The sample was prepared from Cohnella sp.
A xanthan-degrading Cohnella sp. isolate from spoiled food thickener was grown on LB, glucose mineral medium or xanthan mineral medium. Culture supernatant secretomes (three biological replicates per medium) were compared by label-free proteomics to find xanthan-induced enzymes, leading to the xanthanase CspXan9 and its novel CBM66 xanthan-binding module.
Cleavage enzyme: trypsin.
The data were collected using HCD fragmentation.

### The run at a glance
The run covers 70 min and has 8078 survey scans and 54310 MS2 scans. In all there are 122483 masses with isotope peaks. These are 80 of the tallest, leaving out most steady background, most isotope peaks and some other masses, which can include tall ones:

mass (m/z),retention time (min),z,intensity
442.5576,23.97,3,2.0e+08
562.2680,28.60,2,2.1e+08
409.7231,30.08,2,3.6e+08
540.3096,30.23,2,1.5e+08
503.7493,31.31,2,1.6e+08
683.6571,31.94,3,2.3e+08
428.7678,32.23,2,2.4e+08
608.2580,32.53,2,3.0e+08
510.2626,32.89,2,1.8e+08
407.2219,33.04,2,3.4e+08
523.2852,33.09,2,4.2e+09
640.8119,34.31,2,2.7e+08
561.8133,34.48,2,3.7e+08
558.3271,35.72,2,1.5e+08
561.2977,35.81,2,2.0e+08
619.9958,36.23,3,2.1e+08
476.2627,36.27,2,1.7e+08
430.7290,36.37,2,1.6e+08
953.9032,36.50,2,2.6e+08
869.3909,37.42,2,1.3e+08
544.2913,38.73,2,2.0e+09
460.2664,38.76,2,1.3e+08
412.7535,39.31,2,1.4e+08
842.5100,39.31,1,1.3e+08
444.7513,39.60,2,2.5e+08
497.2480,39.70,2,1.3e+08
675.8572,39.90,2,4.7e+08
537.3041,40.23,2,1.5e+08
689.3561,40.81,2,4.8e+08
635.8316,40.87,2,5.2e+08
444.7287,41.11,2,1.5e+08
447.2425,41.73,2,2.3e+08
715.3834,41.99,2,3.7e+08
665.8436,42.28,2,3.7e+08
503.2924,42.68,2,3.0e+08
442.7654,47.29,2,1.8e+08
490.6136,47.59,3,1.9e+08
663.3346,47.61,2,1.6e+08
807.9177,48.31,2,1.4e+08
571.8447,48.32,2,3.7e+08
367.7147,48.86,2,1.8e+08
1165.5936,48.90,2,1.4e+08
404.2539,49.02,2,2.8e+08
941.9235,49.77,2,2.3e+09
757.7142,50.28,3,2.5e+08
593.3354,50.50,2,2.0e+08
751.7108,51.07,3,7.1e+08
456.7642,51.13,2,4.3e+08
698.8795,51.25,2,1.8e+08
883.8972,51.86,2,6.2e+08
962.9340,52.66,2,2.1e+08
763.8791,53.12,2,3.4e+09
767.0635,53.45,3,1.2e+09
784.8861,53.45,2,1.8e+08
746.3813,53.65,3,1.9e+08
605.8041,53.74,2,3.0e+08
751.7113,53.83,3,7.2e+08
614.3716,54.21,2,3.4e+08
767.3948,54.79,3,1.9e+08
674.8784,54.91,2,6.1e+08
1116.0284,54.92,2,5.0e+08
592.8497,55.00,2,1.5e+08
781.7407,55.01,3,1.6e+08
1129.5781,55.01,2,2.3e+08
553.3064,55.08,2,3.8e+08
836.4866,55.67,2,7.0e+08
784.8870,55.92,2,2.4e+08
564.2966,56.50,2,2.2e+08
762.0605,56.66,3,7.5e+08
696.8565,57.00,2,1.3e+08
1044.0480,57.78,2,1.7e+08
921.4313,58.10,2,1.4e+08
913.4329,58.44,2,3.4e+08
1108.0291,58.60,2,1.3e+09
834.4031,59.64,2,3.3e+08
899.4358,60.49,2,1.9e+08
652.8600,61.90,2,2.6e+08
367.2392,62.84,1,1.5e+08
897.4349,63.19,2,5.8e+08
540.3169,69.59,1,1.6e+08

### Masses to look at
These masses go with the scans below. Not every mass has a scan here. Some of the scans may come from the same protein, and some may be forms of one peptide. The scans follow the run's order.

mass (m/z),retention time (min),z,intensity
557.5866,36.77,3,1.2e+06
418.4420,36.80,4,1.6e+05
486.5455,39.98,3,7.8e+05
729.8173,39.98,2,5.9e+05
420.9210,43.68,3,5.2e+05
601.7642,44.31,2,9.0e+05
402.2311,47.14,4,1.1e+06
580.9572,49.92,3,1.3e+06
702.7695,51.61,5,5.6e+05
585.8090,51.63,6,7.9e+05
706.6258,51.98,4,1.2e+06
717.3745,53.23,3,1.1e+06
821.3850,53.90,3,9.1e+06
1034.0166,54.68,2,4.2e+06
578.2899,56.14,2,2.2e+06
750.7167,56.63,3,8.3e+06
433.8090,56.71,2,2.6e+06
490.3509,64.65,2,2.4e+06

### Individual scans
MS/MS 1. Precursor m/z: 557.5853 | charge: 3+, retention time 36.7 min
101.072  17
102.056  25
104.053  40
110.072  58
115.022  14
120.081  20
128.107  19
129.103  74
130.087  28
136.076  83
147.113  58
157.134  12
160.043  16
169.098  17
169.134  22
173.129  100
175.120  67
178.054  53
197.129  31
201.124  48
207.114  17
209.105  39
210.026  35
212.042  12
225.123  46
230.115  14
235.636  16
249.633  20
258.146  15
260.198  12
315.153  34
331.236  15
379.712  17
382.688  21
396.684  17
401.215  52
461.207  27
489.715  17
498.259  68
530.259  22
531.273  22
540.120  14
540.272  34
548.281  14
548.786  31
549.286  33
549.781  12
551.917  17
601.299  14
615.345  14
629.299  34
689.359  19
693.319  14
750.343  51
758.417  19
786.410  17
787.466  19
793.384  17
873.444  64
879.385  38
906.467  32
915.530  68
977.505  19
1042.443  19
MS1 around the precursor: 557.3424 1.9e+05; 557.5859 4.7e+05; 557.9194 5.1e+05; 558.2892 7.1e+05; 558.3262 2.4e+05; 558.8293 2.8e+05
Assignment: GRFHMYEGYEPER
P(correct): 0.99
Protein: Purine nucleoside phosphorylase (KB449_10605, A0ABT6TF25, Cohnella hashimotonis)
Ion assignments:
101.072  17 (unknown)
102.056  25 (imm. E)
104.053  40 (imm. M)
110.072  58 (imm. H)
115.022  14 (unknown)
120.081  20 (imm. F)
128.107  19 (unknown)
129.103  74 (unknown)
130.087  28 (unknown)
136.076  83 (imm. Y)
147.113  58 (unknown)
157.134  12 (unknown)
160.043  16 (unknown)
169.098  17 (unknown)
169.134  22 (unknown)
173.129  100 (unknown)
175.120  67 (y_1+)
178.054  53 (unknown)
197.129  31 (unknown)
201.124  48 (unknown)
207.114  17 (unknown)
209.105  39 (unknown)
210.026  35 (unknown)
212.042  12 (unknown)
225.123  46 (unknown)
230.115  14 (unknown)
235.636  16 (unknown)
249.633  20 (b_4++)
258.146  15 (unknown)
260.198  12 (unknown)
315.153  34 (b_5++)
331.236  15 (unknown)
379.712  17 (unknown)
382.688  21 (unknown)
396.684  17 (b_6++)
401.215  52 (y_3+)
461.207  27 (b_7++)
489.715  17 (b_8++)
498.259  68 (b_4+)
530.259  22 (y_4+)
531.273  22 (unknown)
540.120  14 (unknown)
540.272  34 (unknown)
548.281  14 (unknown)
548.786  31 (unknown)
549.286  33 (unknown)
549.781  12 (unknown)
551.917  17 (unknown)
601.299  14 (unknown)
615.345  14 (unknown)
629.299  34 (b_5+)
689.359  19 (unknown)
693.319  14 (y_5+)
750.343  51 (y_6+)
758.417  19 (unknown)
786.410  17 (unknown)
787.466  19 (unknown)
793.384  17 (unknown)
873.444  64 (unknown)
879.385  38 (y_7+)
906.467  32 (unknown)
915.530  68 (unknown)
977.505  19 (unknown)
1042.443  19 (y_8+)

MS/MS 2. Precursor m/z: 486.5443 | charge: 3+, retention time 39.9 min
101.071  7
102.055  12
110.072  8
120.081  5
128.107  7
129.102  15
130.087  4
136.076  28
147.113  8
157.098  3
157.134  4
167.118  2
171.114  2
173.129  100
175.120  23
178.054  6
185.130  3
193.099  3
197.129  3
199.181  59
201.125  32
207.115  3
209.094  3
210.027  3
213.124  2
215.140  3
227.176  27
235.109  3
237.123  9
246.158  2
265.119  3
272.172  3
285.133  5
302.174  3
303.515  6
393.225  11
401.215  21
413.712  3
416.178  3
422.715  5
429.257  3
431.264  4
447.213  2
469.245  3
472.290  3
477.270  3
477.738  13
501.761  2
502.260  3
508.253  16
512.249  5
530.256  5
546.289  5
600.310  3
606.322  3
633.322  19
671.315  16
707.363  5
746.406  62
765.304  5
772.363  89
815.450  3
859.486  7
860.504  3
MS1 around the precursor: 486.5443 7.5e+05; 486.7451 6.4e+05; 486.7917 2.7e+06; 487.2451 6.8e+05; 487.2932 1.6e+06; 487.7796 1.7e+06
Relative to scan 1, the neutral mass is about 213.12 Da lighter. The peaks in common include scan 1's y_1+, y_3+ and y_4+. Moved by the same mass: scan 1's b_4+ to 285.133 (b_2+ here), b_5+ to 416.178 (b_3+ here).
Assignment: FHMYEGYEPER
P(correct): 0.80
Protein: Purine nucleoside phosphorylase (KB449_10605, A0ABT6TF25, Cohnella hashimotonis), if the peptide is right
Ion assignments:
101.071  7 (unknown)
102.055  12 (imm. E)
110.072  8 (imm. H)
120.081  5 (imm. F)
128.107  7 (unknown)
129.102  15 (unknown)
130.087  4 (unknown)
136.076  28 (imm. Y)
147.113  8 (unknown)
157.098  3 (unknown)
157.134  4 (unknown)
167.118  2 (unknown)
171.114  2 (unknown)
173.129  100 (unknown)
175.120  23 (y_1+)
178.054  6 (unknown)
185.130  3 (unknown)
193.099  3 (unknown)
197.129  3 (unknown)
199.181  59 (unknown)
201.125  32 (unknown)
207.115  3 (unknown)
209.094  3 (unknown)
210.027  3 (unknown)
213.124  2 (unknown)
215.140  3 (unknown)
227.176  27 (unknown)
235.109  3 (unknown)
237.123  9 (unknown)
246.158  2 (unknown)
265.119  3 (unknown)
272.172  3 (unknown)
285.133  5 (b_2+)
302.174  3 (unknown)
303.515  6 (unknown)
393.225  11 (unknown)
401.215  21 (y_3+)
413.712  3 (unknown)
416.178  3 (b_3+)
422.715  5 (unknown)
429.257  3 (unknown)
431.264  4 (unknown)
447.213  2 (unknown)
469.245  3 (unknown)
472.290  3 (unknown)
477.270  3 (unknown)
477.738  13 (unknown)
501.761  2 (unknown)
502.260  3 (unknown)
508.253  16 (unknown)
512.249  5 (y_4-H2O+)
530.256  5 (y_4+)
546.289  5 (unknown)
600.310  3 (unknown)
606.322  3 (unknown)
633.322  19 (unknown)
671.315  16 (unknown)
707.363  5 (unknown)
746.406  62 (unknown)
765.304  5 (b_6+)
772.363  89 (unknown)
815.450  3 (unknown)
859.486  7 (unknown)
860.504  3 (unknown)

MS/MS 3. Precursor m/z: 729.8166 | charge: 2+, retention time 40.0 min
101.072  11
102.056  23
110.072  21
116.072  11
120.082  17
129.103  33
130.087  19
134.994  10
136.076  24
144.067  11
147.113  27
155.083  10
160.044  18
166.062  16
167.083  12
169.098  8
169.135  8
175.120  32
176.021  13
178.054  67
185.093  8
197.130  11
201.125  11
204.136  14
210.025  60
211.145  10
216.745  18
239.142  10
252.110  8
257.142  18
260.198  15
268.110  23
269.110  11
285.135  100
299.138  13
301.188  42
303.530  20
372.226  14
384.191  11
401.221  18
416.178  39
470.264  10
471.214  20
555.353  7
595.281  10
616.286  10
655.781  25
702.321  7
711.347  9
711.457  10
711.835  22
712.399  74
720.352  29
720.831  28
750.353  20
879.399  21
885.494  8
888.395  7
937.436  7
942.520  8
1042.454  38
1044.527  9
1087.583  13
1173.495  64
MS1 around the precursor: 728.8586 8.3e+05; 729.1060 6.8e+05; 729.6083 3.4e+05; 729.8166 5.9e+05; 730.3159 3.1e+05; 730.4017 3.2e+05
Assignment: FHMYEGYEPER at M+1
P(correct): 0.99
Protein: Purine nucleoside phosphorylase (KB449_10605, A0ABT6TF25, Cohnella hashimotonis)
Ion assignments:
101.072  11 (unknown)
102.056  23 (imm. E)
110.072  21 (imm. H)
116.072  11 (unknown)
120.082  17 (imm. F)
129.103  33 (unknown)
130.087  19 (unknown)
134.994  10 (unknown)
136.076  24 (imm. Y)
144.067  11 (unknown)
147.113  27 (unknown)
155.083  10 (unknown)
160.044  18 (unknown)
166.062  16 (unknown)
167.083  12 (unknown)
169.098  8 (unknown)
169.135  8 (unknown)
175.120  32 (y_1+)
176.021  13 (unknown)
178.054  67 (unknown)
185.093  8 (unknown)
197.130  11 (unknown)
201.125  11 (unknown)
204.136  14 (unknown)
210.025  60 (unknown)
211.145  10 (unknown)
216.745  18 (unknown)
239.142  10 (unknown)
252.110  8 (unknown)
257.142  18 (a_2+)
260.198  15 (unknown)
268.110  23 (unknown)
269.110  11 (unknown)
285.135  100 (b_2+)
299.138  13 (unknown)
301.188  42 (unknown)
303.530  20 (unknown)
372.226  14 (unknown)
384.191  11 (y_3-NH3+)
401.221  18 (y_3+)
416.178  39 (b_3+)
470.264  10 (unknown)
471.214  20 (unknown)
555.353  7 (unknown)
595.281  10 (unknown)
616.286  10 (unknown)
655.781  25 (y_10++)
702.321  7 (unknown)
711.347  9 (unknown)
711.457  10 (unknown)
711.835  22 (unknown)
712.399  74 (unknown)
720.352  29 (unknown)
720.831  28 (unknown)
750.353  20 (y_6+)
879.399  21 (y_7+)
885.494  8 (unknown)
888.395  7 (unknown)
937.436  7 (unknown)
942.520  8 (unknown)
1042.454  38 (y_8+)
1044.527  9 (unknown)
1087.583  13 (unknown)
1173.495  64 (y_9+)

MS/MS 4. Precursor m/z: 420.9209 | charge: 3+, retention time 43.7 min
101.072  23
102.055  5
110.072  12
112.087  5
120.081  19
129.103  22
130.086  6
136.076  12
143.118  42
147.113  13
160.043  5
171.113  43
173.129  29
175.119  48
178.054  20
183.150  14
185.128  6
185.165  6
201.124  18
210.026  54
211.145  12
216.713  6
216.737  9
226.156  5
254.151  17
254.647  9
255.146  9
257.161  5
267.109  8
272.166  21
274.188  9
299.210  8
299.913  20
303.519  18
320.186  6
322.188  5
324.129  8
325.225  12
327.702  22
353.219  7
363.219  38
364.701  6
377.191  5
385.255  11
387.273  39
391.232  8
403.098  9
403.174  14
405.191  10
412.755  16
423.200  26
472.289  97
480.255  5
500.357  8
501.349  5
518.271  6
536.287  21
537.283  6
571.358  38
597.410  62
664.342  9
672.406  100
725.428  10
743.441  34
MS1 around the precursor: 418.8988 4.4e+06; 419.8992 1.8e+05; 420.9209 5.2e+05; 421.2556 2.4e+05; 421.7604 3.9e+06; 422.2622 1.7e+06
Assignment: EHGVIQPIIVR
P(correct): 0.99
Protein: ParB/RepB/Spo0J family partition protein (KB449_31335, A0ABT6TU84, Cohnella hashimotonis)
Ion assignments:
101.072  23 (imm. Q)
102.055  5 (a_1+)
110.072  12 (imm. H)
112.087  5 (imm. R-NH3)
120.081  19 (unknown)
129.103  22 (unknown)
130.086  6 (unknown)
136.076  12 (unknown)
143.118  42 (unknown)
147.113  13 (unknown)
160.043  5 (unknown)
171.113  43 (unknown)
173.129  29 (unknown)
175.119  48 (y_1+)
178.054  20 (unknown)
183.150  14 (unknown)
185.128  6 (unknown)
185.165  6 (unknown)
201.124  18 (unknown)
210.026  54 (unknown)
211.145  12 (unknown)
216.713  6 (unknown)
216.737  9 (unknown)
226.156  5 (unknown)
254.151  17 (unknown)
254.647  9 (unknown)
255.146  9 (unknown)
257.161  5 (y_2-NH3+)
267.109  8 (b_2+)
272.166  21 (unknown)
274.188  9 (y_2+)
299.210  8 (y_5++)
299.913  20 (unknown)
303.519  18 (unknown)
320.186  6 (unknown)
322.188  5 (unknown)
324.129  8 (b_3+)
325.225  12 (unknown)
327.702  22 (unknown)
353.219  7 (unknown)
363.219  38 (unknown)
364.701  6 (unknown)
377.191  5 (unknown)
385.255  11 (unknown)
387.273  39 (y_3+)
391.232  8 (unknown)
403.098  9 (unknown)
403.174  14 (unknown)
405.191  10 (b_4-H2O+)
412.755  16 (unknown)
423.200  26 (b_4+)
472.289  97 (unknown)
480.255  5 (unknown)
500.357  8 (y_4+)
501.349  5 (unknown)
518.271  6 (b_5-H2O+)
536.287  21 (b_5+)
537.283  6 (unknown)
571.358  38 (unknown)
597.410  62 (y_5+)
664.342  9 (b_6+)
672.406  100 (unknown)
725.428  10 (unknown)
743.441  34 (unknown)

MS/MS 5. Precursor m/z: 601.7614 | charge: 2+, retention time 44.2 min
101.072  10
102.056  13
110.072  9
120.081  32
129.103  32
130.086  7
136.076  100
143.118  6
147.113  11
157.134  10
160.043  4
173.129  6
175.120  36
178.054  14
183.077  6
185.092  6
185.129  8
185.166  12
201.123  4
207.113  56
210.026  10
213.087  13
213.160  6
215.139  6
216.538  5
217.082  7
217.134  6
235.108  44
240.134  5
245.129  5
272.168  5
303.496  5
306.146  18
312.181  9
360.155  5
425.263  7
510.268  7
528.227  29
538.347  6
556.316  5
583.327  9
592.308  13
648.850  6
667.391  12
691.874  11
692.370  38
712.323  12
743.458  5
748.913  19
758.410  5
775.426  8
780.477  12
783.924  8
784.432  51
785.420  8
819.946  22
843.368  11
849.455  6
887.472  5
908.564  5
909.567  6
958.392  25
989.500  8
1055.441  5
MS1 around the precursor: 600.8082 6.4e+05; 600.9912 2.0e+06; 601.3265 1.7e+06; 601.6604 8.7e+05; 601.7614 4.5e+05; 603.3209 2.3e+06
Assignment: FPDMSDAYTR
P(correct): 0.99
Protein: Purine nucleoside phosphorylase (KB449_10605, A0ABT6TF25, Cohnella hashimotonis)
Ion assignments:
101.072  10 (unknown)
102.056  13 (unknown)
110.072  9 (unknown)
120.081  32 (imm. F)
129.103  32 (unknown)
130.086  7 (unknown)
136.076  100 (imm. Y)
143.118  6 (unknown)
147.113  11 (unknown)
157.134  10 (unknown)
160.043  4 (unknown)
173.129  6 (unknown)
175.120  36 (y_1+)
178.054  14 (unknown)
183.077  6 (unknown)
185.092  6 (unknown)
185.129  8 (unknown)
185.166  12 (unknown)
201.123  4 (unknown)
207.113  56 (unknown)
210.026  10 (unknown)
213.087  13 (unknown)
213.160  6 (unknown)
215.139  6 (unknown)
216.538  5 (unknown)
217.082  7 (unknown)
217.134  6 (a_2+)
235.108  44 (unknown)
240.134  5 (unknown)
245.129  5 (b_2+)
272.168  5 (unknown)
303.496  5 (unknown)
306.146  18 (unknown)
312.181  9 (unknown)
360.155  5 (b_3+)
425.263  7 (unknown)
510.268  7 (y_4+)
528.227  29 (y_9++)
538.347  6 (unknown)
556.316  5 (unknown)
583.327  9 (unknown)
592.308  13 (unknown)
648.850  6 (unknown)
667.391  12 (unknown)
691.874  11 (unknown)
692.370  38 (unknown)
712.323  12 (y_6+)
743.458  5 (unknown)
748.913  19 (unknown)
758.410  5 (unknown)
775.426  8 (unknown)
780.477  12 (unknown)
783.924  8 (unknown)
784.432  51 (unknown)
785.420  8 (unknown)
819.946  22 (unknown)
843.368  11 (y_7+)
849.455  6 (unknown)
887.472  5 (unknown)
908.564  5 (unknown)
909.567  6 (unknown)
958.392  25 (y_8+)
989.500  8 (unknown)
1055.441  5 (y_9+)

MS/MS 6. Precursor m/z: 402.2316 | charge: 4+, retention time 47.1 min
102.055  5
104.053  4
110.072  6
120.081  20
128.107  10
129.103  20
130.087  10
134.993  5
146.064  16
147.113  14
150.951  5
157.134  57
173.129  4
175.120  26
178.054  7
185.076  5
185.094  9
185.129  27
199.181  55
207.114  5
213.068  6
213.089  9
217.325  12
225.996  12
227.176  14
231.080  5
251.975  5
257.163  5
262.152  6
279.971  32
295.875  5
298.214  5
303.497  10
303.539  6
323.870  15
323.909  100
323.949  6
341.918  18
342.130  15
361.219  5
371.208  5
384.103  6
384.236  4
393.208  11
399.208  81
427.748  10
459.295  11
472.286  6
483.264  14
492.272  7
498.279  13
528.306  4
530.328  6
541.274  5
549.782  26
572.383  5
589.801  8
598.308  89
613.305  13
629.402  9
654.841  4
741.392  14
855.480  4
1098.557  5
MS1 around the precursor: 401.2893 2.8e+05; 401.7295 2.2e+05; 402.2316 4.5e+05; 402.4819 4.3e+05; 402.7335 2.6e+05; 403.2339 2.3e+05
Assignment: LLALPDEIKDHVSR
P(correct): 0.99
Protein: ParB/RepB/Spo0J family partition protein (KB449_31335, A0ABT6TU84, Cohnella hashimotonis)
Ion assignments:
102.055  5 (imm. E)
104.053  4 (unknown)
110.072  6 (imm. H)
120.081  20 (unknown)
128.107  10 (unknown)
129.103  20 (unknown)
130.087  10 (unknown)
134.993  5 (unknown)
146.064  16 (unknown)
147.113  14 (unknown)
150.951  5 (unknown)
157.134  57 (internal-LA-CO)
173.129  4 (unknown)
175.120  26 (y_1+)
178.054  7 (unknown)
185.076  5 (unknown)
185.094  9 (internal-PD-CO)
185.129  27 (internal-LA)
199.181  55 (a_2+)
207.114  5 (unknown)
213.068  6 (unknown)
213.089  9 (internal-PD)
217.325  12 (unknown)
225.996  12 (unknown)
227.176  14 (b_2+)
231.080  5 (unknown)
251.975  5 (unknown)
257.163  5 (unknown)
262.152  6 (y_2+)
279.971  32 (unknown)
295.875  5 (unknown)
298.214  5 (b_3+)
303.497  10 (unknown)
303.539  6 (unknown)
323.870  15 (unknown)
323.909  100 (unknown)
323.949  6 (unknown)
341.918  18 (unknown)
342.130  15 (internal-PDE)
361.219  5 (y_3+)
371.208  5 (y_6++)
384.103  6 (unknown)
384.236  4 (unknown)
393.208  11 (unknown)
399.208  81 (y_10+++)
427.748  10 (y_7++)
459.295  11 (unknown)
472.286  6 (unknown)
483.264  14 (y_8-H2O++)
492.272  7 (y_8++)
498.279  13 (y_4+)
528.306  4 (unknown)
530.328  6 (unknown)
541.274  5 (y_9-NH3++)
549.782  26 (y_9++)
572.383  5 (unknown)
589.801  8 (y_10-NH3++)
598.308  89 (y_10++)
613.305  13 (y_5+)
629.402  9 (unknown)
654.841  4 (y_11++)
741.392  14 (y_6+)
855.480  4 (unknown)
1098.557  5 (y_9+)

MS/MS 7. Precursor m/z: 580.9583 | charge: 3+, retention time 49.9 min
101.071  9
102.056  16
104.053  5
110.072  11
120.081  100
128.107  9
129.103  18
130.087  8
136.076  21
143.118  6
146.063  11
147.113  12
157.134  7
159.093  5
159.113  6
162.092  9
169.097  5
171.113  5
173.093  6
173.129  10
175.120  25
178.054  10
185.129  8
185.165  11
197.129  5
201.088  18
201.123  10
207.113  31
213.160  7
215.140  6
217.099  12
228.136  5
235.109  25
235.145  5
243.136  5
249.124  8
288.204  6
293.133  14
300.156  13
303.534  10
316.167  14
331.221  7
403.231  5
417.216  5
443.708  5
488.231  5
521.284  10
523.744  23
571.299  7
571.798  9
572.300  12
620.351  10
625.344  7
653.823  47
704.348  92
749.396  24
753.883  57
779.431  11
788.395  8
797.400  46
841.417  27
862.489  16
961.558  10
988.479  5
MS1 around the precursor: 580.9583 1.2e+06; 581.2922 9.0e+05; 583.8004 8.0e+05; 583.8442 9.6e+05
Assignment: FSVTFLAAGEEEERR
P(correct): 0.99
Protein: Aminotransferase (KB449_16280, A0ABT6TII2, Cohnella hashimotonis)
Ion assignments:
101.071  9 (unknown)
102.056  16 (imm. E)
104.053  5 (unknown)
110.072  11 (unknown)
120.081  100 (imm. F)
128.107  9 (unknown)
129.103  18 (unknown)
130.087  8 (unknown)
136.076  21 (unknown)
143.118  6 (unknown)
146.063  11 (unknown)
147.113  12 (unknown)
157.134  7 (internal-LA-CO)
159.093  5 (unknown)
159.113  6 (unknown)
162.092  9 (unknown)
169.097  5 (unknown)
171.113  5 (unknown)
173.093  6 (unknown)
173.129  10 (internal-VT-CO)
175.120  25 (y_1+)
178.054  10 (unknown)
185.129  8 (internal-LA)
185.165  11 (unknown)
197.129  5 (unknown)
201.088  18 (unknown)
201.123  10 (internal-VT)
207.113  31 (a_2+)
213.160  7 (unknown)
215.140  6 (unknown)
217.099  12 (b_2-H2O+)
228.136  5 (unknown)
235.109  25 (b_2+)
235.145  5 (unknown)
243.136  5 (unknown)
249.124  8 (internal-TF)
288.204  6 (unknown)
293.133  14 (unknown)
300.156  13 (unknown)
303.534  10 (unknown)
316.167  14 (b_3-H2O+)
331.221  7 (y_2+)
403.231  5 (unknown)
417.216  5 (b_4-H2O+)
443.708  5 (y_7-H2O++)
488.231  5 (y_8++)
521.284  10 (unknown)
523.744  23 (y_9++)
571.299  7 (y_4-H2O+)
571.798  9 (unknown)
572.300  12 (unknown)
620.351  10 (unknown)
625.344  7 (unknown)
653.823  47 (y_11++)
704.348  92 (y_12++)
749.396  24 (unknown)
753.883  57 (y_13++)
779.431  11 (unknown)
788.395  8 (y_14-H2O++)
797.400  46 (y_14++)
841.417  27 (unknown)
862.489  16 (unknown)
961.558  10 (unknown)
988.479  5 (unknown)

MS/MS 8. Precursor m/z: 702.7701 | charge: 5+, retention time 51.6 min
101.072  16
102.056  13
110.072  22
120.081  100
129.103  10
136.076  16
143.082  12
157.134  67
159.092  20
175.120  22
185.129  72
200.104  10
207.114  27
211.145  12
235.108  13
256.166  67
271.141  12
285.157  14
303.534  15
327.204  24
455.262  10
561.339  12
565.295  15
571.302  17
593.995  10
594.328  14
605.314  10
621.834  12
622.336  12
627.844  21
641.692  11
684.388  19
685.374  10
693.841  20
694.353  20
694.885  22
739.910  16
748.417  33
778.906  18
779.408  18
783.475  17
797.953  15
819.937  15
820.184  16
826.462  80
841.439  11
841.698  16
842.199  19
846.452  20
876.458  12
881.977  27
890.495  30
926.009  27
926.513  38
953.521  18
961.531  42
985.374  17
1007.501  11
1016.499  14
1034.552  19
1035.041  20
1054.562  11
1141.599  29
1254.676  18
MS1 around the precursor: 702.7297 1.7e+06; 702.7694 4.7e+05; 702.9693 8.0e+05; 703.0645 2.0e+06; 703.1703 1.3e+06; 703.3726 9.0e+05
Assignment: FSTITHSVTPPHHPTSILGAWIINHQYEAVR
P(correct): 0.60
Protein: Outer spore coat protein CotE (KB449_11565, A0ABT6TFI3, Cohnella hashimotonis), if the peptide is right
Ion assignments:
101.072  16 (imm. Q)
102.056  13 (imm. E)
110.072  22 (imm. H)
120.081  100 (imm. F)
129.103  10 (unknown)
136.076  16 (imm. Y)
143.082  12 (unknown)
157.134  67 (unknown)
159.092  20 (imm. W)
175.120  22 (y_1+)
185.129  72 (unknown)
200.104  10 (unknown)
207.114  27 (a_2+)
211.145  12 (unknown)
235.108  13 (b_2+)
256.166  67 (unknown)
271.141  12 (unknown)
285.157  14 (unknown)
303.534  15 (unknown)
327.204  24 (unknown)
455.262  10 (unknown)
561.339  12 (unknown)
565.295  15 (y_9++)
571.302  17 (unknown)
593.995  10 (unknown)
594.328  14 (unknown)
605.314  10 (unknown)
621.834  12 (y_10++)
622.336  12 (y_10++ iso1)
627.844  21 (unknown)
641.692  11 (unknown)
684.388  19 (unknown)
685.374  10 (unknown)
693.841  20 (unknown)
694.353  20 (unknown)
694.885  22 (unknown)
739.910  16 (unknown)
748.417  33 (unknown)
778.906  18 (y_13++)
779.408  18 (y_13++ iso1)
783.475  17 (unknown)
797.953  15 (unknown)
819.937  15 (unknown)
820.184  16 (unknown)
826.462  80 (unknown)
841.439  11 (unknown)
841.698  16 (unknown)
842.199  19 (unknown)
846.452  20 (unknown)
876.458  12 (unknown)
881.977  27 (unknown)
890.495  30 (unknown)
926.009  27 (unknown)
926.513  38 (y_16-H2O++)
953.521  18 (unknown)
961.531  42 (unknown)
985.374  17 (unknown)
1007.501  11 (unknown)
1016.499  14 (y_8+)
1034.552  19 (y_18++)
1035.041  20 (unknown)
1054.562  11 (unknown)
1141.599  29 (unknown)
1254.676  18 (unknown)
Likely co-fragmented peptide: ALAAQGVQIISTGGTHALLER, charge 3, m/z 702.73; its peaks: 185.129 [b_2+]; 256.166 [b_3+]; 327.204 [b_4+]; 455.262 [b_5+]; 953.521 [y_9+]; 1141.599 [y_11+]

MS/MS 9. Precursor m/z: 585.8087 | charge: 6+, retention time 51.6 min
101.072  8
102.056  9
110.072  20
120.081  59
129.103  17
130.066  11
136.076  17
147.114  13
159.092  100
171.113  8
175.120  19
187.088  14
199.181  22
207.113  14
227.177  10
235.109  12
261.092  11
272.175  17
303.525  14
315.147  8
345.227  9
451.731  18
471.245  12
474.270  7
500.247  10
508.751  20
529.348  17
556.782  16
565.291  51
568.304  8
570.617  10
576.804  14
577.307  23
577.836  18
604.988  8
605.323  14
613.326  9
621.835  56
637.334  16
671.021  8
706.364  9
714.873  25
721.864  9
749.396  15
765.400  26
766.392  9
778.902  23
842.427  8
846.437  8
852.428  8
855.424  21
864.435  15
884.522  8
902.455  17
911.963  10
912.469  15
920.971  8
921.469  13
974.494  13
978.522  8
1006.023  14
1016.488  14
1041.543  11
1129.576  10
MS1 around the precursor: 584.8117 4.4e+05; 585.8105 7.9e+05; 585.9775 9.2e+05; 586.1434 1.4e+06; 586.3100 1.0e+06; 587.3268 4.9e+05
Assignment: FSTITHSVTPPHHPTSILGAWIINHQYEAVR
P(correct): 0.99
Protein: Outer spore coat protein CotE (KB449_11565, A0ABT6TFI3, Cohnella hashimotonis)
Ion assignments:
101.072  8 (imm. Q)
102.056  9 (imm. E)
110.072  20 (imm. H)
120.081  59 (imm. F)
129.103  17 (unknown)
130.066  11 (unknown)
136.076  17 (imm. Y)
147.114  13 (unknown)
159.092  100 (imm. W)
171.113  8 (internal-LG)
175.120  19 (y_1+)
187.088  14 (unknown)
199.181  22 (internal-IL-CO)
207.113  14 (a_2+)
227.177  10 (internal-IL)
235.109  12 (b_2+)
261.092  11 (unknown)
272.175  17 (unknown)
303.525  14 (unknown)
315.147  8 (internal-GAW)
345.227  9 (y_3+)
451.731  18 (y_7++)
471.245  12 (unknown)
474.270  7 (y_4+)
500.247  10 (unknown)
508.751  20 (y_8++)
529.348  17 (unknown)
556.782  16 (y_9-NH3++)
565.291  51 (y_9++)
568.304  8 (unknown)
570.617  10 (unknown)
576.804  14 (unknown)
577.307  23 (unknown)
577.836  18 (unknown)
604.988  8 (unknown)
605.323  14 (unknown)
613.326  9 (y_10-NH3++)
621.835  56 (y_10++)
637.334  16 (y_5+)
671.021  8 (b_19+++)
706.364  9 (y_11-NH3++)
714.873  25 (y_11++)
721.864  9 (b_13++)
749.396  15 (unknown)
765.400  26 (y_6+)
766.392  9 (unknown)
778.902  23 (y_13++)
842.427  8 (unknown)
846.437  8 (unknown)
852.428  8 (unknown)
855.424  21 (b_8-H2O+)
864.435  15 (b_16++)
884.522  8 (unknown)
902.455  17 (y_7+)
911.963  10 (b_17-H2O++)
912.469  15 (b_17-H2O++ iso1)
920.971  8 (b_17++)
921.469  13 (b_17++ iso1)
974.494  13 (b_9+)
978.522  8 (unknown)
1006.023  14 (b_19++)
1016.488  14 (y_8+)
1041.543  11 (b_20++)
1129.576  10 (y_9+)

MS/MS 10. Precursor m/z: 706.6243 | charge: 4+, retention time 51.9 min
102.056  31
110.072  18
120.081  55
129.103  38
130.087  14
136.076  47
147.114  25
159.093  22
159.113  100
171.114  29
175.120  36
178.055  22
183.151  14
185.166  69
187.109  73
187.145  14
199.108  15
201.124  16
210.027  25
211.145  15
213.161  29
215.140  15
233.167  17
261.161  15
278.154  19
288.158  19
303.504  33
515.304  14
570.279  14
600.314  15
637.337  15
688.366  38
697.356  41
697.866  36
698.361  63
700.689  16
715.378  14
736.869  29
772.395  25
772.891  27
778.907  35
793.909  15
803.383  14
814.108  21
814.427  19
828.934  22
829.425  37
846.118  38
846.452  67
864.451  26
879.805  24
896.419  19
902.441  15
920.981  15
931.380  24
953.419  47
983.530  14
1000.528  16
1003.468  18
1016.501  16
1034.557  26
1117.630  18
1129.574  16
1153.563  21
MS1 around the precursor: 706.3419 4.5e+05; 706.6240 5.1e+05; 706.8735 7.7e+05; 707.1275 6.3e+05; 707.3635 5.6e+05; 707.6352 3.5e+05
Against scan 9, this peptide measures about 686.34 Da lighter. The peaks in common include scan 9's y_1+, y_5+, y_7+, y_8+, y_9+ and y_13++. Moved by the same mass, divided by the ion's charge: that scan's b_9+ to 288.158 (b_3+ here), b_20++ to 698.361 (b_14++ here).
Assignment: SVTPPHHPTSILGAWIINHQYEAVR
P(correct): 0.90
Protein: Outer spore coat protein CotE (KB449_11565, A0ABT6TFI3, Cohnella hashimotonis)
Ion assignments:
102.056  31 (imm. E)
110.072  18 (imm. H)
120.081  55 (unknown)
129.103  38 (unknown)
130.087  14 (unknown)
136.076  47 (imm. Y)
147.114  25 (unknown)
159.093  22 (imm. W)
159.113  100 (a_2+)
171.114  29 (unknown)
175.120  36 (y_1+)
178.055  22 (unknown)
183.151  14 (unknown)
185.166  69 (unknown)
187.109  73 (b_2+)
187.145  14 (unknown)
199.108  15 (unknown)
201.124  16 (unknown)
210.027  25 (unknown)
211.145  15 (unknown)
213.161  29 (unknown)
215.140  15 (unknown)
233.167  17 (unknown)
261.161  15 (unknown)
278.154  19 (unknown)
288.158  19 (b_3+)
303.504  33 (unknown)
515.304  14 (unknown)
570.279  14 (internal-PHHPT)
600.314  15 (unknown)
637.337  15 (y_5+)
688.366  38 (unknown)
697.356  41 (unknown)
697.866  36 (unknown)
698.361  63 (b_14++)
700.689  16 (unknown)
715.378  14 (unknown)
736.869  29 (unknown)
772.395  25 (unknown)
772.891  27 (unknown)
778.907  35 (y_13++)
793.909  15 (unknown)
803.383  14 (unknown)
814.108  21 (unknown)
814.427  19 (unknown)
828.934  22 (unknown)
829.425  37 (unknown)
846.118  38 (y_22+++)
846.452  67 (y_22+++ iso1)
864.451  26 (unknown)
879.805  24 (y_23+++)
896.419  19 (unknown)
902.441  15 (y_7+)
920.981  15 (unknown)
931.380  24 (unknown)
953.419  47 (unknown)
983.530  14 (unknown)
1000.528  16 (unknown)
1003.468  18 (unknown)
1016.501  16 (y_8+)
1034.557  26 (y_18++)
1117.630  18 (unknown)
1129.574  16 (y_9+)
1153.563  21 (unknown)

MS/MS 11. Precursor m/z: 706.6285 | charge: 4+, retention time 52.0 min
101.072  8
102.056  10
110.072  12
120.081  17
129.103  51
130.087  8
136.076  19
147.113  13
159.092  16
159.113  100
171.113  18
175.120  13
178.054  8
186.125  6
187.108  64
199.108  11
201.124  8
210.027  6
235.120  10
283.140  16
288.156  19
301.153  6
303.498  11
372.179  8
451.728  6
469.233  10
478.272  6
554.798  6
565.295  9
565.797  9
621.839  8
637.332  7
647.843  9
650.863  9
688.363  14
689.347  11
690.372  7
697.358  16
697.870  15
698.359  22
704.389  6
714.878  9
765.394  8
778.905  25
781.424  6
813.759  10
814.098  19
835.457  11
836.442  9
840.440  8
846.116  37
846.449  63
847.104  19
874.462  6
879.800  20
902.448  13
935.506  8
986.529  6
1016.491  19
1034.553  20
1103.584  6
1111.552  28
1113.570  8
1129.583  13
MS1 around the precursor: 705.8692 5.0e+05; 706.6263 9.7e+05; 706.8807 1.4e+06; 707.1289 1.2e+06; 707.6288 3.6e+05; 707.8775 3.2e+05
Same precursor as scan 10 and at about the same time. Recurring here: scan 10's y_5+, y_7+, y_8+, y_9+, y_13++, y_18++, y_22+++ and y_23+++.
Assignment: SVTPPHHPTSILGAWIINHQYEAVR
P(correct): 0.99
Protein: Outer spore coat protein CotE (KB449_11565, A0ABT6TFI3, Cohnella hashimotonis)
Ion assignments:
101.072  8 (imm. Q)
102.056  10 (imm. E)
110.072  12 (imm. H)
120.081  17 (unknown)
129.103  51 (unknown)
130.087  8 (unknown)
136.076  19 (imm. Y)
147.113  13 (unknown)
159.092  16 (imm. W)
159.113  100 (a_2+)
171.113  18 (internal-LG)
175.120  13 (y_1+)
178.054  8 (unknown)
186.125  6 (unknown)
187.108  64 (b_2+)
199.108  11 (internal-TP)
201.124  8 (internal-VT)
210.027  6 (unknown)
235.120  10 (internal-PH)
283.140  16 (unknown)
288.156  19 (b_3+)
301.153  6 (b_6-H2O++)
303.498  11 (unknown)
372.179  8 (internal-PHH)
451.728  6 (y_7++)
469.233  10 (internal-PPHH)
478.272  6 (unknown)
554.798  6 (unknown)
565.295  9 (y_9++)
565.797  9 (y_9++ iso1)
621.839  8 (y_10++)
637.332  7 (y_5+)
647.843  9 (unknown)
650.863  9 (unknown)
688.363  14 (unknown)
689.347  11 (unknown)
690.372  7 (unknown)
697.358  16 (unknown)
697.870  15 (unknown)
698.359  22 (unknown)
704.389  6 (unknown)
714.878  9 (y_11++)
765.394  8 (y_6+)
778.905  25 (y_13++)
781.424  6 (y_20+++)
813.759  10 (y_21+++)
814.098  19 (y_21+++ iso1)
835.457  11 (y_14++)
836.442  9 (unknown)
840.440  8 (unknown)
846.116  37 (y_22+++)
846.449  63 (y_22+++ iso1)
847.104  19 (unknown)
874.462  6 (unknown)
879.800  20 (y_23+++)
902.448  13 (y_7+)
935.506  8 (y_16++)
986.529  6 (unknown)
1016.491  19 (y_8+)
1034.553  20 (y_18++)
1103.584  6 (unknown)
1111.552  28 (y_9-H2O+)
1113.570  8 (unknown)
1129.583  13 (y_9+)

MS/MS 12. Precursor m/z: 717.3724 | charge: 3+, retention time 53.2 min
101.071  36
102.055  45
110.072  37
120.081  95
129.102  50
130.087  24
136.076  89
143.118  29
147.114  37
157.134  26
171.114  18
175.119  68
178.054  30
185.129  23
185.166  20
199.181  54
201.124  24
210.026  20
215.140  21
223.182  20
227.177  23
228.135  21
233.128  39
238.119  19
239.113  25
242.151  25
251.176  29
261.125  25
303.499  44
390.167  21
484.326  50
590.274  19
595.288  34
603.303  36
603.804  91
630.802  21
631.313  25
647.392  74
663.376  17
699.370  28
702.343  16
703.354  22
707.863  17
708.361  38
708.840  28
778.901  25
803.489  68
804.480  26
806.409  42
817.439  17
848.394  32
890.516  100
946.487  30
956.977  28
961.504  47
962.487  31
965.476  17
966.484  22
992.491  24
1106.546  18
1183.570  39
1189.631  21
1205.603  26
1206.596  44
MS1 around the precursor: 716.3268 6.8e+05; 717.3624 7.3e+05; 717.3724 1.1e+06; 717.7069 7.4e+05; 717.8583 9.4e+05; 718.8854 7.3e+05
Assignment: none found

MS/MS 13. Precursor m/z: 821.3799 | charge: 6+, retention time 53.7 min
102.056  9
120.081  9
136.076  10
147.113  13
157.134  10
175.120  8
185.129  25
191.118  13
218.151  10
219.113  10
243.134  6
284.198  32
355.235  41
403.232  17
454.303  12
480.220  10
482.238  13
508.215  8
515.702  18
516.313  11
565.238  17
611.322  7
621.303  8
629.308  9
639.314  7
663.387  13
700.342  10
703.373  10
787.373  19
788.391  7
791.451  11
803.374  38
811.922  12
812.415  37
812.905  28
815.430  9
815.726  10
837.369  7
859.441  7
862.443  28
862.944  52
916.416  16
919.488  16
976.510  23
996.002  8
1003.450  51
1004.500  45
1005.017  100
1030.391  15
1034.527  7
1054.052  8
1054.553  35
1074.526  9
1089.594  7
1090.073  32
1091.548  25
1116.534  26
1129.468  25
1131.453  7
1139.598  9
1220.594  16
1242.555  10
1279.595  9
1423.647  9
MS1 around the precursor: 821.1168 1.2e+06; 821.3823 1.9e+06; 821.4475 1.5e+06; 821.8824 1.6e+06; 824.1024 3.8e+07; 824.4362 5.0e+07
Assignment: not identified

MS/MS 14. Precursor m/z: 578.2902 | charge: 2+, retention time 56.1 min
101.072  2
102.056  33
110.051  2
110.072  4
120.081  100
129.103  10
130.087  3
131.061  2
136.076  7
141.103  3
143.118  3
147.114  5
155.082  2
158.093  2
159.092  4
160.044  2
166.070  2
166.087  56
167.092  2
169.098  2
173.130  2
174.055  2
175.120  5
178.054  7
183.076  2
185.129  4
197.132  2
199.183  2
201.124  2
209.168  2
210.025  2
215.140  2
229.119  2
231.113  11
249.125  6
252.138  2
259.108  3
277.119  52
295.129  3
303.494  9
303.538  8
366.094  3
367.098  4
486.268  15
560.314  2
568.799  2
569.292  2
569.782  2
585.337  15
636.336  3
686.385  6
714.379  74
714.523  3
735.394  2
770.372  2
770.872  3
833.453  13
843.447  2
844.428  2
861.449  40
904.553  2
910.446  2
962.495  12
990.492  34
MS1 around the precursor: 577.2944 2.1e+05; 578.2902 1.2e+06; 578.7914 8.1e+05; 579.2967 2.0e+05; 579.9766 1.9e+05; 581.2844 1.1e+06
Assignment: RLTDVEFEF
P(correct): 0.75
Protein: Aminotransferase (KB449_16280, A0ABT6TII2, Cohnella hashimotonis), if the peptide is right
Ion assignments:
101.072  2 (unknown)
102.056  33 (imm. E)
110.051  2 (unknown)
110.072  4 (unknown)
120.081  100 (imm. F)
129.103  10 (unknown)
130.087  3 (unknown)
131.061  2 (unknown)
136.076  7 (unknown)
141.103  3 (unknown)
143.118  3 (unknown)
147.114  5 (unknown)
155.082  2 (unknown)
158.093  2 (unknown)
159.092  4 (unknown)
160.044  2 (unknown)
166.070  2 (unknown)
166.087  56 (y_1+)
167.092  2 (y_1+ iso1)
169.098  2 (unknown)
173.130  2 (unknown)
174.055  2 (unknown)
175.120  5 (unknown)
178.054  7 (unknown)
183.076  2 (unknown)
185.129  4 (unknown)
197.132  2 (unknown)
199.183  2 (unknown)
201.124  2 (internal-VE-CO)
209.168  2 (unknown)
210.025  2 (unknown)
215.140  2 (internal-LT)
229.119  2 (internal-VE)
231.113  11 (unknown)
249.125  6 (unknown)
252.138  2 (unknown)
259.108  3 (unknown)
277.119  52 (y_2-H2O+)
295.129  3 (y_2+)
303.494  9 (unknown)
303.538  8 (unknown)
366.094  3 (unknown)
367.098  4 (unknown)
486.268  15 (b_4+)
560.314  2 (unknown)
568.799  2 (unknown)
569.292  2 (unknown)
569.782  2 (unknown)
585.337  15 (b_5+)
636.336  3 (unknown)
686.385  6 (a_6+)
714.379  74 (b_6+)
714.523  3 (unknown)
735.394  2 (unknown)
770.372  2 (unknown)
770.872  3 (unknown)
833.453  13 (a_7+)
843.447  2 (unknown)
844.428  2 (b_7-NH3+)
861.449  40 (b_7+)
904.553  2 (unknown)
910.446  2 (unknown)
962.495  12 (a_8+)
990.492  34 (b_8+)

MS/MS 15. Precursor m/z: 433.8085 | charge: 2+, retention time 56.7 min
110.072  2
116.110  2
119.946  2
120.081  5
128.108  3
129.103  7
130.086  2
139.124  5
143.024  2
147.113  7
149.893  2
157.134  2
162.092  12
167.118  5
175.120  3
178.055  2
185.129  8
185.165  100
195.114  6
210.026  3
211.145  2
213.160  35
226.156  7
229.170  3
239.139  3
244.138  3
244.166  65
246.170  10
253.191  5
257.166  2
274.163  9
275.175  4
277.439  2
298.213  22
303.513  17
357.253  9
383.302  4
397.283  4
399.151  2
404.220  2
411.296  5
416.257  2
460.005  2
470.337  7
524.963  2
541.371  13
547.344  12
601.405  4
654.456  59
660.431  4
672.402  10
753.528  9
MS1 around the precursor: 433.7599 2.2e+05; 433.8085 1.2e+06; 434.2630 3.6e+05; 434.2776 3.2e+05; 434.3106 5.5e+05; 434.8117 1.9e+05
Assignment: LVLALLPK
P(correct): 0.99
Protein: Purine nucleoside phosphorylase (KB449_10605, A0ABT6TF25, Cohnella hashimotonis)
Ion assignments:
110.072  2 (unknown)
116.110  2 (unknown)
119.946  2 (unknown)
120.081  5 (unknown)
128.108  3 (unknown)
129.103  7 (y_1-H2O+)
130.086  2 (y_1-NH3+)
139.124  5 (unknown)
143.024  2 (unknown)
147.113  7 (y_1+)
149.893  2 (unknown)
157.134  2 (internal-LA-CO)
162.092  12 (unknown)
167.118  5 (unknown)
175.120  3 (unknown)
178.055  2 (unknown)
185.129  8 (internal-LA)
185.165  100 (a_2+)
195.114  6 (unknown)
210.026  3 (unknown)
211.145  2 (internal-LP)
213.160  35 (b_2+)
226.156  7 (y_2-H2O+)
229.170  3 (unknown)
239.139  3 (unknown)
244.138  3 (unknown)
244.166  65 (y_2+)
246.170  10 (unknown)
253.191  5 (unknown)
257.166  2 (unknown)
274.163  9 (unknown)
275.175  4 (unknown)
277.439  2 (unknown)
298.213  22 (internal-LAL)
303.513  17 (unknown)
357.253  9 (y_3+)
383.302  4 (unknown)
397.283  4 (b_4+)
399.151  2 (unknown)
404.220  2 (unknown)
411.296  5 (internal-LALL)
416.257  2 (unknown)
460.005  2 (unknown)
470.337  7 (y_4+)
524.963  2 (unknown)
541.371  13 (y_5+)
547.344  12 (unknown)
601.405  4 (unknown)
654.456  59 (y_6+)
660.431  4 (unknown)
672.402  10 (unknown)
753.528  9 (y_7+)

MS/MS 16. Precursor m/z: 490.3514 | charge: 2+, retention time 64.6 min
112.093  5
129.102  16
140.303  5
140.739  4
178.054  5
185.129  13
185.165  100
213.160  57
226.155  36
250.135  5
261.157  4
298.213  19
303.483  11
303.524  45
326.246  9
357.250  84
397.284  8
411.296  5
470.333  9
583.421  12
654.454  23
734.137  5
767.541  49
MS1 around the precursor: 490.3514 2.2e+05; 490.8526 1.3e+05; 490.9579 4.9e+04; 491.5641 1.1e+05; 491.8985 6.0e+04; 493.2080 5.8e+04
Compared with scan 15, the neutral mass is about 113.09 Da heavier. Shared peaks include that scan's b_2+ and b_4+. Shifted by that mass: that scan's y_2+ to 357.250 (y_3+ here), y_3+ to 470.333 (y_4+ here), y_4+ to 583.421 (y_5+ here), y_5+ to 654.454 (y_6+ here), y_6+ to 767.541 (y_7+ here).
Assignment: LVLALLPKL
P(correct): 0.90
Protein: Purine nucleoside phosphorylase (KB449_10605, A0ABT6TF25, Cohnella hashimotonis)
Ion assignments:
112.093  5 (unknown)
129.102  16 (unknown)
140.303  5 (unknown)
140.739  4 (unknown)
178.054  5 (unknown)
185.129  13 (internal-LA)
185.165  100 (a_2+)
213.160  57 (b_2+)
226.155  36 (internal-PK)
250.135  5 (unknown)
261.157  4 (unknown)
298.213  19 (internal-LAL)
303.483  11 (unknown)
303.524  45 (unknown)
326.246  9 (b_3+)
357.250  84 (y_3+)
397.284  8 (b_4+)
411.296  5 (internal-LALL)
470.333  9 (y_4+)
583.421  12 (y_5+)
654.454  23 (y_6+)
734.137  5 (unknown)
767.541  49 (y_7+)

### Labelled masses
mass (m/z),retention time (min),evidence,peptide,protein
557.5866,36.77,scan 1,GRFHMYEGYEPER,Purine nucleoside phosphorylase (A0ABT6TF25)
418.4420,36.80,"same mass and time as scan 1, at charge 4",GRFHMYEGYEPER,Purine nucleoside phosphorylase (A0ABT6TF25)
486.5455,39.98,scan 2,FHMYEGYEPER (uncertain),"Purine nucleoside phosphorylase (A0ABT6TF25), if the peptide is right"
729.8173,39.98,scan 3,FHMYEGYEPER at M+1,Purine nucleoside phosphorylase (A0ABT6TF25)
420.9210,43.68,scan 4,EHGVIQPIIVR,ParB/RepB/Spo0J family partition protein (A0ABT6TU84)
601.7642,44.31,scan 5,FPDMSDAYTR,Purine nucleoside phosphorylase (A0ABT6TF25)
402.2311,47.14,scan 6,LLALPDEIKDHVSR,ParB/RepB/Spo0J family partition protein (A0ABT6TU84)
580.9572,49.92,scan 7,FSVTFLAAGEEEERR,Aminotransferase (A0ABT6TII2)
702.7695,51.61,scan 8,FSTITHSVTPPHHPTSILGAWIINHQYEAVR (uncertain),"Outer spore coat protein CotE (A0ABT6TFI3), if the peptide is right"
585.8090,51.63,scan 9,FSTITHSVTPPHHPTSILGAWIINHQYEAVR,Outer spore coat protein CotE (A0ABT6TFI3)
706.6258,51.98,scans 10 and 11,SVTPPHHPTSILGAWIINHQYEAVR,Outer spore coat protein CotE (A0ABT6TFI3)
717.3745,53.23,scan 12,unlabelled,-
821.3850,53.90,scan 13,unlabelled,-
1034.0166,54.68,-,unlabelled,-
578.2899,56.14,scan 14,RLTDVEFEF (uncertain),"Aminotransferase (A0ABT6TII2), if the peptide is right"
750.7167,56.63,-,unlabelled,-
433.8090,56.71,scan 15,LVLALLPK,Purine nucleoside phosphorylase (A0ABT6TF25)
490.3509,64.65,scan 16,LVLALLPKL,Purine nucleoside phosphorylase (A0ABT6TF25)

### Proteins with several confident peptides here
- Scans 1, 3, 5, 15 and 16: 5 peptides of Purine nucleoside phosphorylase (KB449_10605, A0ABT6TF25, Cohnella hashimotonis). These scans cover residues 82-94, 155-164 and 266-274 of its 274 residues. Scan 2 may belong here too.
- Scans 4 and 6: 2 peptides of ParB/RepB/Spo0J family partition protein (KB449_31335, A0ABT6TU84, Cohnella hashimotonis). These scans cover residues 57-67 and 159-172 of its 284 residues.
- Scans 9, 10 and 11: 2 peptides of Outer spore coat protein CotE (KB449_11565, A0ABT6TFI3, Cohnella hashimotonis). These scans cover residues 25-55 of its 185 residues. Scan 8 may belong here too.